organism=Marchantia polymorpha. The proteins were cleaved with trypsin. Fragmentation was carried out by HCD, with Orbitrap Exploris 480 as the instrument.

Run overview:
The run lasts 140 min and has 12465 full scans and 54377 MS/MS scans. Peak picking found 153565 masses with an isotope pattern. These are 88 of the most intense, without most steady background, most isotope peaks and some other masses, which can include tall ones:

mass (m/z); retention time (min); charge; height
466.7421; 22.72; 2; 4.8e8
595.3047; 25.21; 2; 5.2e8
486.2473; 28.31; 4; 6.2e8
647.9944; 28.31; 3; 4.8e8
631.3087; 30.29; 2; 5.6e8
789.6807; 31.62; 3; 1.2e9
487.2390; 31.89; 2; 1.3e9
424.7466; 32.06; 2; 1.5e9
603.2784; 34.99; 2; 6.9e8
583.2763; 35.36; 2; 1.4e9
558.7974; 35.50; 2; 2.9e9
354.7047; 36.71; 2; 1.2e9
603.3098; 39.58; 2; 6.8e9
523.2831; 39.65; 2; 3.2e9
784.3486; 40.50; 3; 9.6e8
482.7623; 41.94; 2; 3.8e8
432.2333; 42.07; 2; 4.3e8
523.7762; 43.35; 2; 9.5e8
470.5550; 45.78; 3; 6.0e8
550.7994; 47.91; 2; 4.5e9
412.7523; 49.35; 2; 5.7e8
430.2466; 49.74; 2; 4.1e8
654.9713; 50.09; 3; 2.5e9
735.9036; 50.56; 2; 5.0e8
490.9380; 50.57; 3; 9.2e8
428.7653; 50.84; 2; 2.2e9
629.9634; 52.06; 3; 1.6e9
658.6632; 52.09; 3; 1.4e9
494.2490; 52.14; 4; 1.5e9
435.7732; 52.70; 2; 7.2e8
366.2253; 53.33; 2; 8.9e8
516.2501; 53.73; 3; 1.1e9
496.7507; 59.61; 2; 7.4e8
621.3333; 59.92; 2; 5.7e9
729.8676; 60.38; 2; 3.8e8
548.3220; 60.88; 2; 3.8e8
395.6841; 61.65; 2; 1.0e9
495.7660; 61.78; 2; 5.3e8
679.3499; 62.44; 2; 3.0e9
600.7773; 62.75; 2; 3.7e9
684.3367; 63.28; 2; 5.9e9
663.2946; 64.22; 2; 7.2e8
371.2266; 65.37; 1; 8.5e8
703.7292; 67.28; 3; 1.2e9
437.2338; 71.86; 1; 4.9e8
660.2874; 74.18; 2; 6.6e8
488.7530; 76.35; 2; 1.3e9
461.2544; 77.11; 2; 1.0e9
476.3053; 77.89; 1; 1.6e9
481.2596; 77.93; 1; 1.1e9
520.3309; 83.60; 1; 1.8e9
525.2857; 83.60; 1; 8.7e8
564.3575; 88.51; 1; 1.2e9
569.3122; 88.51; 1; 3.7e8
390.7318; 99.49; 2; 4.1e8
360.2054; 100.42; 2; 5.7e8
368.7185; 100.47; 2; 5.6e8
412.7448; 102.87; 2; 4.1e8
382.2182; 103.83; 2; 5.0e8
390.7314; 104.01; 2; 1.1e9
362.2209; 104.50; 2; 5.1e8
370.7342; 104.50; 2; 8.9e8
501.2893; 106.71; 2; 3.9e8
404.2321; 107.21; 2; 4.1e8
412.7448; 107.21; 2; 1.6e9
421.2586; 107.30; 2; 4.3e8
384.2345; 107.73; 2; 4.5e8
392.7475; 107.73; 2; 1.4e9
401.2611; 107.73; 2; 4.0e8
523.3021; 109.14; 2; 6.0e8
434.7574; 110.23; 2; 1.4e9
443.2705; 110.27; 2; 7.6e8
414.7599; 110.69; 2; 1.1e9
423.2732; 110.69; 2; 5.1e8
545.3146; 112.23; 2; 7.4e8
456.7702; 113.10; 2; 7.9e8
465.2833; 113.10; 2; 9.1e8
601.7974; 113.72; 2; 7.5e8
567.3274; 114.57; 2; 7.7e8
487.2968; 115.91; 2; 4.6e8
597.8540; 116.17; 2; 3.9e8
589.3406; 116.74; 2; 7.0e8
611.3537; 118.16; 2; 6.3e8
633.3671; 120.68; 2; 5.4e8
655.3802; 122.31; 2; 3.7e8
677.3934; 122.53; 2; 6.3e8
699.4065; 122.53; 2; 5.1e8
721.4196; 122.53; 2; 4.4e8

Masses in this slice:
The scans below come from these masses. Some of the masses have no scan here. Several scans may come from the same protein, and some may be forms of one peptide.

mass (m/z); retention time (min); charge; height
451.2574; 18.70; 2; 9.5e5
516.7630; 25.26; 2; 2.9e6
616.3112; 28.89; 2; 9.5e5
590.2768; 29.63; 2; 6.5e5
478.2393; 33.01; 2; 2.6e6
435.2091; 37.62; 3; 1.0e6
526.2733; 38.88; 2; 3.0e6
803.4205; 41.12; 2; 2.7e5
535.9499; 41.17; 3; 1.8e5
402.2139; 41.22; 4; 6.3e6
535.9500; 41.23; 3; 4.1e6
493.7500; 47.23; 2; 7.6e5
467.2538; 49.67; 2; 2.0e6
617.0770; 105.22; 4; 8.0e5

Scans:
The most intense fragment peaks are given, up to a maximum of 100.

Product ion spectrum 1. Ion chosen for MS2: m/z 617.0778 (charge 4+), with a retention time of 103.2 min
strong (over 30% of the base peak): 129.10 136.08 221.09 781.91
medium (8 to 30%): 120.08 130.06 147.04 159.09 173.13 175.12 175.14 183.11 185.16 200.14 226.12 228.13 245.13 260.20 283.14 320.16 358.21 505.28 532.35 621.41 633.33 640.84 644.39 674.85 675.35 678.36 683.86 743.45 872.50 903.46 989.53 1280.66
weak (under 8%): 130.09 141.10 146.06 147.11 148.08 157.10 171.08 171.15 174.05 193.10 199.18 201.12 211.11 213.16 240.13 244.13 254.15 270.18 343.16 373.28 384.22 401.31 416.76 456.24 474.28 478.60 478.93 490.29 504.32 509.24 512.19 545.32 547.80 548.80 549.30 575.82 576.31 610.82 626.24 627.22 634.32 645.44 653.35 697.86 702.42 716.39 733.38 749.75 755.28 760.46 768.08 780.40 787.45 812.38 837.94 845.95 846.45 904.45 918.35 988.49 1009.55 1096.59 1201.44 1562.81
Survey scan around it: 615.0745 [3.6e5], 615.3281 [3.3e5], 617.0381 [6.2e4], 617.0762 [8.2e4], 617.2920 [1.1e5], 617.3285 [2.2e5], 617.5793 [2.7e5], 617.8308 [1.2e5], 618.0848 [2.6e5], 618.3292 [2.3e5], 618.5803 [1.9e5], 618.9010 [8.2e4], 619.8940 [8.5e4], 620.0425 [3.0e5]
Peak assignments:
- 175.12: y1 +R
- 474.28: y3 +WI
- 545.32: y4 +A
- 644.39: y5 +V
- 743.45: y6 +V
- 872.50: y7 +E
- 1009.55: y8 +H
- 505.28: y8^2
- 1096.59: y9 +S
- 548.80: y9^2
- 1280.66: y11 +PS
- 640.84: y11^2
- 697.86: y12^2 +N
- 733.38: y13^2 +A
- 1562.81: y14 +P
- 781.91: y14^2
- 845.95: y15^2 +K
- 903.46: y16^2 +D
- 678.36: y18^3 +NL
- 768.08: y21^3 +GVI
- 576.31: y21^4
- 221.09: b2 +YG
- 320.16: b3 +V
- 633.33: b12-NH3^2
- 193.10: a2
- 129.10: GV-CO internal
- 157.10: GV internal
- 185.16: VI-CO internal
- 200.14: IN-CO internal
- 213.16: VI internal
- 228.13: IN internal
- 244.13: DK internal
- 270.18: GVI internal
- 283.14: PAN internal
- 343.16: NLD internal
- 384.22: GVIN internal
- 456.24: INLD internal
- 136.08: Y immonium
- 159.09: W immonium
- 549.30: y9^2+i
- 846.45: y15^2+i
Top candidate: YGVINLDKPANPSSHEVVAWIR [confident, 99%]

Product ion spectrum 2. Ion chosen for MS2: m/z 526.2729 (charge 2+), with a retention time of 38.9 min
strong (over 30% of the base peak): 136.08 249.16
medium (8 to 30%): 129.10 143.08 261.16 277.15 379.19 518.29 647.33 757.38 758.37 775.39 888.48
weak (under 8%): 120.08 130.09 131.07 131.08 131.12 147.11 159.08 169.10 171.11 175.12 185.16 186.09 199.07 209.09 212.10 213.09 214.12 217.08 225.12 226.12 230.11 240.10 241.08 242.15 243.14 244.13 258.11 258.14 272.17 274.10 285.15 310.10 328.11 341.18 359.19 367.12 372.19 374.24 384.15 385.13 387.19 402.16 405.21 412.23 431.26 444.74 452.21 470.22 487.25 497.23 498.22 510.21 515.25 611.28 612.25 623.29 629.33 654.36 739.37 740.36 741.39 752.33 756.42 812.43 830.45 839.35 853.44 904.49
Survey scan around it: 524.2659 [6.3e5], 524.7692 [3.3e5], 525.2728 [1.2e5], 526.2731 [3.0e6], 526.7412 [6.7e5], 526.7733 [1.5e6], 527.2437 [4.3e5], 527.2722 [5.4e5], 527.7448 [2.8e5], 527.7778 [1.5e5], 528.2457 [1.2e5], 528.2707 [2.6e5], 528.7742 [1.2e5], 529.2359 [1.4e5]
Peak assignments:
- 147.11: y1 +K
- 261.16: y2 +N
- 374.24: y3 +L
- 431.26: y4 +G
- 518.29: y5 +S
- 647.33: y6 +E
- 775.39: y7 +Q
- 888.48: y8 +L
- 444.74: y8^2
- 277.15: b2 +YL
- 405.21: b3 +Q
- 129.10: y1-H2O
- 130.09: y1-NH3
- 243.14: y2-H2O
- 244.13: y2-NH3
- 757.38: y7-H2O
- 758.37: y7-NH3
- 379.19: y7-H2O^2
- 249.16: a2
- 171.11: GL internal
- 199.07: ES-H2O internal
- 217.08: ES internal
- 230.11: QE-CO internal
- 240.10: QE-H2O internal
- 242.15: LQ internal
- 258.11: QE internal
- 258.14: SGL internal
- 274.10: ESG internal
- 285.15: GLN internal
- 372.19: SGLN internal
- 387.19: ESGL internal
- 402.16: QESG internal
- 136.08: Y immonium
Top candidate: YLQESGLNK [confident, 99%]

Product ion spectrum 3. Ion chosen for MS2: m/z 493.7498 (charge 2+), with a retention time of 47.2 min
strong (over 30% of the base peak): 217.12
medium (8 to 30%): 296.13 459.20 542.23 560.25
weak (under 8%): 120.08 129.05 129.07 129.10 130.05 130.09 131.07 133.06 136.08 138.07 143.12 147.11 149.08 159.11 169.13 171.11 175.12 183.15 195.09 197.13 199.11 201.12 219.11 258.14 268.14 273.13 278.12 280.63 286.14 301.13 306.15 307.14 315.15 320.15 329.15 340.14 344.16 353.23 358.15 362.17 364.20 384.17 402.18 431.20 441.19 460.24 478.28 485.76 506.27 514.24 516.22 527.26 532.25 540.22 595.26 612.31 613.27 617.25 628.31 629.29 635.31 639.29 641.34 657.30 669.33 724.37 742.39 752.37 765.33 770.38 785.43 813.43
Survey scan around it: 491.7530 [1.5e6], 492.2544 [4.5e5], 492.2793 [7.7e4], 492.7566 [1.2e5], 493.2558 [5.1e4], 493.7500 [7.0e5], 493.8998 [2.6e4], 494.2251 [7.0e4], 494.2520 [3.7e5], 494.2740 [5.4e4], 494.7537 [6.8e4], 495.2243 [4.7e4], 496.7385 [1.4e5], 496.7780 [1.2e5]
Peak assignments:
- 217.12: y2 +PT
- 296.13: b3 +TGH
- 459.20: b4 +Y
- 560.25: b5 +T
- 280.63: b5^2
- 657.30: b6 +P
- 329.15: b6^2
- 770.38: b7 +I
- 199.11: y2-H2O
- 278.12: b3-H2O
- 441.19: b4-H2O
- 542.23: b5-H2O
- 639.29: b6-H2O
- 320.15: b6-H2O^2
- 752.37: b7-H2O
- 268.14: a3
- 431.20: a4
- 532.25: a5
- 742.39: a7
- 195.09: GH internal
- 273.13: HY-CO internal
- 301.13: HY internal
- 344.16: YTP-H2O internal
- 358.15: GHY internal
- 362.17: YTP internal
- 384.17: HYT-H2O internal
- 402.18: HYT internal
- 136.08: Y immonium
Top candidate: TGHYTPIPT [probable, 95%]

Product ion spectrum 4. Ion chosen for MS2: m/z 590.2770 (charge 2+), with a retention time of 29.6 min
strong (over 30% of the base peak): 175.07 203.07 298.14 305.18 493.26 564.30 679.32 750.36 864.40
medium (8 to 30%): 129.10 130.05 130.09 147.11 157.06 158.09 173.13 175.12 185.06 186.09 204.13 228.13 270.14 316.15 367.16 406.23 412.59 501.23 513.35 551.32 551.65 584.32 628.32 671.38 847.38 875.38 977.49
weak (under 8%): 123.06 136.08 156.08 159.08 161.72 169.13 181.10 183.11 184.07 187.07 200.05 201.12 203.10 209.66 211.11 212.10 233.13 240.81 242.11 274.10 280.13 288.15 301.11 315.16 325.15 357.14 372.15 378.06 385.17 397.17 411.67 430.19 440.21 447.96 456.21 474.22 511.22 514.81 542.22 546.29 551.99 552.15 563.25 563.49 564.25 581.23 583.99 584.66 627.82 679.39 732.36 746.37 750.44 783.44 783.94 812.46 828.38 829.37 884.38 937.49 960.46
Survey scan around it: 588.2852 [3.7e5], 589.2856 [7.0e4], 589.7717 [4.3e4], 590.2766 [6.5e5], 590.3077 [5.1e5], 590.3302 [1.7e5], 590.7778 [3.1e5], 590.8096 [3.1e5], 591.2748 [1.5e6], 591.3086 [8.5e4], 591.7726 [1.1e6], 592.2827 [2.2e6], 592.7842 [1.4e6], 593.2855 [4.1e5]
Peak assignments:
- 147.11: y1 +K
- 204.13: y2 +G
- 305.18: y3 +T
- 406.23: y4 +T
- 493.26: y5 +S
- 564.30: y6 +A
- 679.32: y7 +D
- 750.36: y8 +A
- 864.40: y9 +N
- 977.49: y10 +L
- 203.07: b2 +DS
- 316.15: b3 +L
- 430.19: b4 +N
- 501.23: b5 +A
- 875.38: b9
- 129.10: y1-H2O
- 130.09: y1-NH3
- 546.29: y6-H2O
- 732.36: y8-H2O
- 847.38: y9-NH3
- 960.46: y10-NH3
- 185.06: b2-H2O
- 298.14: b3-H2O
- 175.07: a2
- 288.15: a3
- 158.09: NA-CO internal
- 159.08: AS internal
- 173.13: SL-CO internal
- 183.11: SL-H2O internal
- 186.09: NA internal
- 187.07: AD internal
- 201.12: SL internal
- 203.10: TT internal
- 228.13: LN internal
- 274.10: DAS internal
- 301.11: NAD internal
- 315.16: SLN internal
- 372.15: NADA internal
Top candidate: DSLNADASTTGK [confident, 99%]

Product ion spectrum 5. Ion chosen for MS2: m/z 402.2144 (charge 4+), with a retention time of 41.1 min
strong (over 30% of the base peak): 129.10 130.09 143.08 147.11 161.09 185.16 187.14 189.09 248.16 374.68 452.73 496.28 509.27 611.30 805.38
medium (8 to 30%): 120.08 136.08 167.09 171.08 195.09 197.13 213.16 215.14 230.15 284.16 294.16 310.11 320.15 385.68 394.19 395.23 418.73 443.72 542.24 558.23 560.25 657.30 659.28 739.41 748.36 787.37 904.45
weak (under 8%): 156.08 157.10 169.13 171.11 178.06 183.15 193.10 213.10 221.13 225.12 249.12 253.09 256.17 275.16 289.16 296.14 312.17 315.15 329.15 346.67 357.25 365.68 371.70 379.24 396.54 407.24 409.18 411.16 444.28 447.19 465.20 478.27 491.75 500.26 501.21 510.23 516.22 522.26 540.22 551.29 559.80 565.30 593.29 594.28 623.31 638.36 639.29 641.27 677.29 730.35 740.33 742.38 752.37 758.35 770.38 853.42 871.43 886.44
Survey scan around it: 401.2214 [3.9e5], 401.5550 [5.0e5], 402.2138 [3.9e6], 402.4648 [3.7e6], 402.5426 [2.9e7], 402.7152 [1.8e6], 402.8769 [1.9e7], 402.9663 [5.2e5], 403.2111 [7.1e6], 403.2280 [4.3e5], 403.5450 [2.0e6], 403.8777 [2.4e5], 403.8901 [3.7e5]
Relative to scan 3, the neutral mass is about 619.34 Da heavier. Recurring here: that scan's b3, b5, b6, b6^2 and b7.
Peak assignments:
- 147.11: y1 +K
- 357.25: y3 +PL
- 444.28: y4 +S
- 638.36: y6 +GH
- 739.41: y7 +T
- 418.73: y8^2 +P
- 296.14: b3 +TGH
- 560.25: b5 +YT
- 657.30: b6 +P
- 329.15: b6^2
- 770.38: b7 +I
- 129.10: y1-H2O
- 130.09: y1-NH3
- 542.24: b5-H2O
- 639.29: b6-H2O
- 320.15: b6-H2O^2
- 752.37: b7-H2O
- 742.38: a7
- 136.08: Y immonium
Top candidate: TGHYTPIPTGHSPLK [probable, 90%]
Probable second peptide in the scan: STLVGHDTFTK (3+), giving b2 189.09, y2 248.16, y3 395.23, y4 496.28, y5 611.30, y6 748.36, y7 805.38, y8 904.45

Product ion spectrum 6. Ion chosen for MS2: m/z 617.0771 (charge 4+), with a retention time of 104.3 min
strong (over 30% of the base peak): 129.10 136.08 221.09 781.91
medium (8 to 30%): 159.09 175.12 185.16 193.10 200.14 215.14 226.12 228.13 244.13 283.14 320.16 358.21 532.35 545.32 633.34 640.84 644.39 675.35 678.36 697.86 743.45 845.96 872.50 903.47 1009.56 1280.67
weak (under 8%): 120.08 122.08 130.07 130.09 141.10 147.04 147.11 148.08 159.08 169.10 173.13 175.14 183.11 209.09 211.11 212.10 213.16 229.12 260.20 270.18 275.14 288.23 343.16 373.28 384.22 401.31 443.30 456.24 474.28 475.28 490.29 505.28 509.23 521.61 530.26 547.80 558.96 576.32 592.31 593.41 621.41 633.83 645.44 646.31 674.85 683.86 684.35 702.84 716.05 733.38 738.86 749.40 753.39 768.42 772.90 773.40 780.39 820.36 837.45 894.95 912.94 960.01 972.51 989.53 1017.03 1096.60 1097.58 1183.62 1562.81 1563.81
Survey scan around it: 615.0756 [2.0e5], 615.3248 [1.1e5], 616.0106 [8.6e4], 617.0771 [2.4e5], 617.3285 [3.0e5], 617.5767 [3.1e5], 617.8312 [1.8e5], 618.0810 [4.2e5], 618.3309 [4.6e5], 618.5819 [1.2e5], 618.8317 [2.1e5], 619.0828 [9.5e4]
Same precursor as scan 1. The peaks in common include that scan's y12^2, y13^2, y14, y14^2, y15^2, y16^2, y18^3 and y21^4.
Peak assignments:
- 175.12: y1 +R
- 474.28: y3 +WI
- 545.32: y4 +A
- 644.39: y5 +V
- 743.45: y6 +V
- 872.50: y7 +E
- 1009.56: y8 +H
- 505.28: y8^2
- 1096.60: y9 +S
- 1183.62: y10 +S
- 592.31: y10^2
- 1280.67: y11 +P
- 640.84: y11^2
- 697.86: y12^2 +N
- 733.38: y13^2 +A
- 1562.81: y14 +P
- 781.91: y14^2
- 521.61: y14^3
- 845.96: y15^2 +K
- 903.47: y16^2 +D
- 960.01: y17^2 +L
- 1017.03: y18^2 +N
- 678.36: y18^3
- 716.05: y19^3 +I
- 576.32: y21^4 +GV
- 221.09: b2 +YG
- 320.16: b3 +V
- 772.90: y14-H2O^2
- 773.40: y14-NH3^2
- 837.45: y15-NH3^2
- 894.95: y16-NH3^2
- 530.26: b5-NH3
- 193.10: a2
- 141.10: PA-CO internal
- 169.10: PA internal
- 185.16: VI-CO internal
- 200.14: IN-CO internal
- 212.10: NP internal
- 213.16: VI internal
- 228.13: IN internal
- 229.12: LD internal
- 244.13: DK internal
- 270.18: GVI internal
- 283.14: PAN internal
- 343.16: NLD internal
- 384.22: GVIN internal
- 456.24: INLD internal
- 136.08: Y immonium
- 159.09: W immonium
- 1563.81: y14+i
Top candidate: YGVINLDKPANPSSHEVVAWIR [confident, 99%]

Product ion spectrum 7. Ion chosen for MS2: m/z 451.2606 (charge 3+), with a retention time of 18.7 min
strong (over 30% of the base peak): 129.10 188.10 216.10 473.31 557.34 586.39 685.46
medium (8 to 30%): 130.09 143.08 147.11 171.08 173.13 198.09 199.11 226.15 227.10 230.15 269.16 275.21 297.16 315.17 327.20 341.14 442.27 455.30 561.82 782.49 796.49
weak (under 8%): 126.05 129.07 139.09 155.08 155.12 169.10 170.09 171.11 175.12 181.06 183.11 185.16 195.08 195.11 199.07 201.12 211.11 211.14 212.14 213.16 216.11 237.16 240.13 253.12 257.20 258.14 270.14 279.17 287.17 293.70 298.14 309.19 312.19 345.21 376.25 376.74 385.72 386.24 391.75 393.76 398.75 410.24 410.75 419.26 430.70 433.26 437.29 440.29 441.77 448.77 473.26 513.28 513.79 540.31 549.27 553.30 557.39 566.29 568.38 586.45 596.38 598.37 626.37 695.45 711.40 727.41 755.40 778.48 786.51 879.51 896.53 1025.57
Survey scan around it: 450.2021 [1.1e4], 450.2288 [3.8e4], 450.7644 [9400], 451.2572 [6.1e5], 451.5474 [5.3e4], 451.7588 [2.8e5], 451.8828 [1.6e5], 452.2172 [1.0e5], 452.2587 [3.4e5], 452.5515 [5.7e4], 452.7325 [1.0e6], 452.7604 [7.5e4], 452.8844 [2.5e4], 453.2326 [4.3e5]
Peak assignments:
- 175.12: y1 +R
- 557.34: y5
- 279.17: y5^2
- 782.49: y7 +PK
- 391.75: y7^2
- 896.53: y8 +N
- 448.77: y8^2
- 1025.57: y9 +E
- 561.82: y10^2 +P
- 230.15: b2 +TK
- 327.20: b3 +P
- 540.31: y5-NH3
- 879.51: y8-NH3
- 553.30: y10-NH3^2
- 212.14: b2-H2O
- 309.19: b3-H2O
- 473.26: b9-H2O^2
Top candidate: TKPENPKPAITR [confident, 99%]
Probable second peptide in the scan: NTVIPTKK (2+), giving y1 147.11, b2 216.10, y2 275.21, b3 315.17, y3 376.25, y4 473.31, y5 586.39, y6 685.46, y7 786.51

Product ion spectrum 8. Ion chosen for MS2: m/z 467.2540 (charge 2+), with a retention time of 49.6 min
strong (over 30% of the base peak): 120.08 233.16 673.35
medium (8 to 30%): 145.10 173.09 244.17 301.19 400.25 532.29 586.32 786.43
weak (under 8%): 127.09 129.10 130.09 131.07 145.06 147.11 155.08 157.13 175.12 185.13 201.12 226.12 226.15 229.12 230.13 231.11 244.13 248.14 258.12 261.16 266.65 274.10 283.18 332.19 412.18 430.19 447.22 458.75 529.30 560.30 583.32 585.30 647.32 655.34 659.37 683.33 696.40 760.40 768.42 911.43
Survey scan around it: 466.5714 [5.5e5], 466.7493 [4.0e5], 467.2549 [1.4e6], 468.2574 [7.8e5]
Peak assignments:
- 147.11: y1 +K
- 244.17: y2 +P
- 301.19: y3 +G
- 400.25: y4 +V
- 529.30: y5 +E
- 586.32: y6 +G
- 673.35: y7 +S
- 786.43: y8 +L
- 261.16: b2 +FL
- 129.10: y1-H2O
- 130.09: y1-NH3
- 226.15: y2-H2O
- 283.18: y3-H2O
- 655.34: y7-H2O
- 768.42: y8-H2O
- 233.16: a2
- 127.09: GP-CO internal
- 145.06: SG internal
- 155.08: GP internal
- 201.12: LS internal
- 229.12: EV internal
- 274.10: SGE internal
- 120.08: F immonium
Top candidate: FLSGEVGPK [confident, 99%]

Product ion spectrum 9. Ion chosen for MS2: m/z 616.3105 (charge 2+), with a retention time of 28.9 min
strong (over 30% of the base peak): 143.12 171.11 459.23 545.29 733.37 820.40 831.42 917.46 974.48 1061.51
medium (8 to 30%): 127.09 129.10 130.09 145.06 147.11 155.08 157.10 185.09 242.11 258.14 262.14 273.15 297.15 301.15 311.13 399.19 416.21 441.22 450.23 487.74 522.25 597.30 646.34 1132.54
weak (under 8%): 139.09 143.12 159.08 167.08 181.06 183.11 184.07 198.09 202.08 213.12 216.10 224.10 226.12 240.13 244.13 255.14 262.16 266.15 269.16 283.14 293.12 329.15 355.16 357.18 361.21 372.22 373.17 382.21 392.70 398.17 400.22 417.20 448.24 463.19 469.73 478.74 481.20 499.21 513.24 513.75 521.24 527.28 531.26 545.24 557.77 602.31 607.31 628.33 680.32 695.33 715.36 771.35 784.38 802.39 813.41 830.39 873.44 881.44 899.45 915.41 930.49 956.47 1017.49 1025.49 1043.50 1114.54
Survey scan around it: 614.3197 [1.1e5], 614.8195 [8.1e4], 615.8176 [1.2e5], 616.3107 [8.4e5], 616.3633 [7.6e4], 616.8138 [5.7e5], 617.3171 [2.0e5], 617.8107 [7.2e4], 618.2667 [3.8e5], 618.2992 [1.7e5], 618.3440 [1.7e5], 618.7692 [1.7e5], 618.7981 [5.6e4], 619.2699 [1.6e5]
Peak assignments:
- 147.11: y1 +K
- 262.14: y2 +D
- 361.21: y3 +V
- 448.24: y4 +S
- 545.29: y5 +P
- 646.34: y6 +T
- 733.37: y7 +S
- 820.40: y8 +S
- 917.46: y9 +P
- 459.23: y9^2
- 974.48: y10 +G
- 487.74: y10^2
- 1061.51: y11 +S
- 531.26: y11^2
- 1132.54: y12 +A
- 171.11: b2 +VA
- 258.14: b3 +S
- 784.38: b9
- 129.10: y1-H2O
- 130.09: y1-NH3
- 244.13: y2-H2O
- 527.28: y5-H2O
- 628.33: y6-H2O
- 715.36: y7-H2O
- 802.39: y8-H2O
- 899.45: y9-H2O
- 450.23: y9-H2O^2
- 956.47: y10-H2O
- 478.74: y10-H2O^2
- 1043.50: y11-H2O
- 522.25: y11-H2O^2
- 1114.54: y12-H2O
- 557.77: y12-H2O^2
- 240.13: b3-H2O
- 297.15: b4-H2O
- 143.12: a2
- 607.31: prec-H2O^2
- 127.09: GP-CO internal
- 145.06: SG internal
- 155.08: GP internal
- 157.10: PS-CO internal
- 159.08: AS internal
- 167.08: PS-H2O internal
- 185.09: PS internal
- 198.09: ASG-H2O internal
- 216.10: ASG internal
- 224.10: SGP-H2O internal
- 242.11: SGP internal
- 329.15: SGPS internal
- 373.17: PSST internal
- 399.19: PSVD internal
Top candidate: VASGPSSTPSVDK [confident, 99%]

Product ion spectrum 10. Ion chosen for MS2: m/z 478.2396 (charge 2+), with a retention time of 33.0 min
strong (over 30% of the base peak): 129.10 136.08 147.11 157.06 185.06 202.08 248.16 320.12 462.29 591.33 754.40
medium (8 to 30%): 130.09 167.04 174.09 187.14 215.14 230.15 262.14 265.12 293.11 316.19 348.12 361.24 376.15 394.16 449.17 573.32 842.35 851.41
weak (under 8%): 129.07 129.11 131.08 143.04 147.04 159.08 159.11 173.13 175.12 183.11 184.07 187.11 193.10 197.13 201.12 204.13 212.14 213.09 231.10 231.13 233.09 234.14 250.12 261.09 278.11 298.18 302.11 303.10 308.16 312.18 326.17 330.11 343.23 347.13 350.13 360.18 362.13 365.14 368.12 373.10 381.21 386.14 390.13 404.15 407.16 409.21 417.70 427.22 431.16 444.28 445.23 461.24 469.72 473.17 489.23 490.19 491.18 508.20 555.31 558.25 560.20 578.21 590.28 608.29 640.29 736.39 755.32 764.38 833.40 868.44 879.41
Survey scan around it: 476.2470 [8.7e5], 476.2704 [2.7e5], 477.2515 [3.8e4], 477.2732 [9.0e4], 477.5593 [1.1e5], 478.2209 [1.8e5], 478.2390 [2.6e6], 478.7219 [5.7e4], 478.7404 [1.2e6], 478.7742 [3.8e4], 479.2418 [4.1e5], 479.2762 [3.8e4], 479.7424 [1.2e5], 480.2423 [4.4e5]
Peak assignments:
- 147.11: y1 +K
- 248.16: y2 +T
- 361.24: y3 +I
- 462.29: y4 +T
- 591.33: y5 +E
- 754.40: y6 +Y
- 868.44: y7 +N
- 202.08: b2 +SN
- 365.14: b3 +Y
- 129.10: y1-H2O
- 130.09: y1-NH3
- 230.15: y2-H2O
- 231.13: y2-NH3
- 343.23: y3-H2O
- 444.28: y4-H2O
- 573.32: y5-H2O
- 736.39: y6-H2O
- 851.41: y7-NH3
- 184.07: b2-H2O
- 185.06: b2-NH3
- 347.13: b3-H2O
- 348.12: b3-NH3
- 578.21: b5-NH3
- 174.09: a2
- 469.72: prec-NH3^2
- 187.14: TI-CO internal
- 197.13: TI-H2O internal
- 213.09: ET-H2O internal
- 215.14: TI internal
- 231.10: ET internal
- 250.12: NY-CO internal
- 265.12: YE-CO internal
- 278.11: NY internal
- 293.11: YE internal
- 298.18: TIT-H2O internal
- 316.19: TIT internal
- 376.15: YET-H2O internal
- 394.16: YET internal
- 407.16: NYE internal
- 445.23: ETIT internal
- 508.20: NYET internal
- 136.08: Y immonium
Top candidate: SNYETITK [confident, 99%]

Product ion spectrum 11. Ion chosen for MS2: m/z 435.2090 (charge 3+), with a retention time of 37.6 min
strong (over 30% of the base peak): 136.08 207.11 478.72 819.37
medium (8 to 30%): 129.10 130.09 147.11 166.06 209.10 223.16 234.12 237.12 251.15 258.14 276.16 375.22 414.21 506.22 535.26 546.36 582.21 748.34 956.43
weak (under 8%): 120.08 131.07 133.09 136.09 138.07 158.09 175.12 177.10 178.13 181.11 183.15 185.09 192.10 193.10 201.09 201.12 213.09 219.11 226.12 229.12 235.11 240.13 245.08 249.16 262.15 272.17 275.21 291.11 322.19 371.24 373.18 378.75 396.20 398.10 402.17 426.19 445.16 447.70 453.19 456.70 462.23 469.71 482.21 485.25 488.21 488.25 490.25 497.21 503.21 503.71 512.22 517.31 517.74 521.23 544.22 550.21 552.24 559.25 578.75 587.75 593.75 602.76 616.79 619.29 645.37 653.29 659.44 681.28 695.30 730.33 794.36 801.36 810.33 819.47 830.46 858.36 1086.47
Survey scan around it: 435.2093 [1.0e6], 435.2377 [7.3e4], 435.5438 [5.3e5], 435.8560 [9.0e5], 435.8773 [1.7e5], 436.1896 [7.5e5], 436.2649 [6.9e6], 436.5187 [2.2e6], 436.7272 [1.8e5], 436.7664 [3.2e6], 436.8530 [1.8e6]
Peak assignments:
- 147.11: y1 +K
- 276.16: y2 +E
- 375.22: y3 +V
- 490.25: y4 +D
- 619.29: y5 +E
- 748.34: y6 +E
- 819.37: y7 +A
- 956.43: y8 +H
- 478.72: y8^2
- 535.26: y9^2 +L
- 616.79: y10^2 +Y
- 235.11: b2 +AY
- 485.25: b4 +LH
- 129.10: y1-H2O
- 130.09: y1-NH3
- 258.14: y2-H2O
- 730.33: y6-H2O
- 801.36: y7-H2O
- 469.71: y8-H2O^2
- 234.12: b4-H2O^2
- 207.11: a2
- 181.11: HA-CO internal
- 201.09: AE internal
- 201.12: VE-CO internal
- 209.10: HA internal
- 223.16: LH-CO internal
- 229.12: VE internal
- 245.08: ED internal
- 251.15: LH internal
- 322.19: LHA internal
- 414.21: YLH internal
- 445.16: AEED internal
- 136.08: Y immonium
Top candidate: AYLHAEEDVEK [confident, 99%]

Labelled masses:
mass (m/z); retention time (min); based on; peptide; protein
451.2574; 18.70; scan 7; TKPENPKPAITR; Eukaryotic translation initiation factor 4 gamma 2 (A0A176VZX5)
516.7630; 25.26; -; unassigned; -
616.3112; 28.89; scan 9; VASGPSSTPSVDK; Eukaryotic translation initiation factor 4 gamma 2 (A0A176VZX5)
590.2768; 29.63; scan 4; DSLNADASTTGK; Eukaryotic translation initiation factor 4 gamma 2 (A0A176VZX5)
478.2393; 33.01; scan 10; SNYETITK; aconitate hydratase (A0A176WHX0)
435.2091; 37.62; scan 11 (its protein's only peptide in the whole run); AYLHAEEDVEK; Magnesium-protoporphyrin IX methyltransferase C-terminal domain-containing protein (A0A176VXG3) (rests on one peptide)
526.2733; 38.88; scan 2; YLQESGLNK; aconitate hydratase (A0A176WHX0)
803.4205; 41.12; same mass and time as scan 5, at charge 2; TGHYTPIPTGHSPLK; Uncharacterized protein (A0A176W938)
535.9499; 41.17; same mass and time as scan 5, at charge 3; TGHYTPIPTGHSPLK; Uncharacterized protein (A0A176W938)
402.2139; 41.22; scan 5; TGHYTPIPTGHSPLK; Uncharacterized protein (A0A176W938)
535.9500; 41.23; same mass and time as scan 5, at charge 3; TGHYTPIPTGHSPLK; Uncharacterized protein (A0A176W938)
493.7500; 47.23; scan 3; TGHYTPIPT; Uncharacterized protein (A0A176W938)
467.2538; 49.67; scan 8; FLSGEVGPK; aconitate hydratase (A0A176WHX0)
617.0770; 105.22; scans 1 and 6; YGVINLDKPANPSSHEVVAWIR; Uncharacterized protein (A0A176W938)

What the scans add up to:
- Scans 1, 3, 5 and 6: 3 peptides of Uncharacterized protein (AXG93_4486s1110, A0A176W938). These scans cover residues 70-84 and 93-114 of its 557 residues.
- Scans 2, 8 and 10: 3 peptides of aconitate hydratase (AXG93_1409s1050, A0A176WHX0). These scans cover residues 719-727, 849-856 and 971-979 of its 1132 residues.
- Scans 4, 7 and 9: 3 peptides of Eukaryotic translation initiation factor 4 gamma 2 (AXG93_2145s1300, A0A176VZX5). These scans cover residues 856-880 and 1038-1049 of its 2629 residues.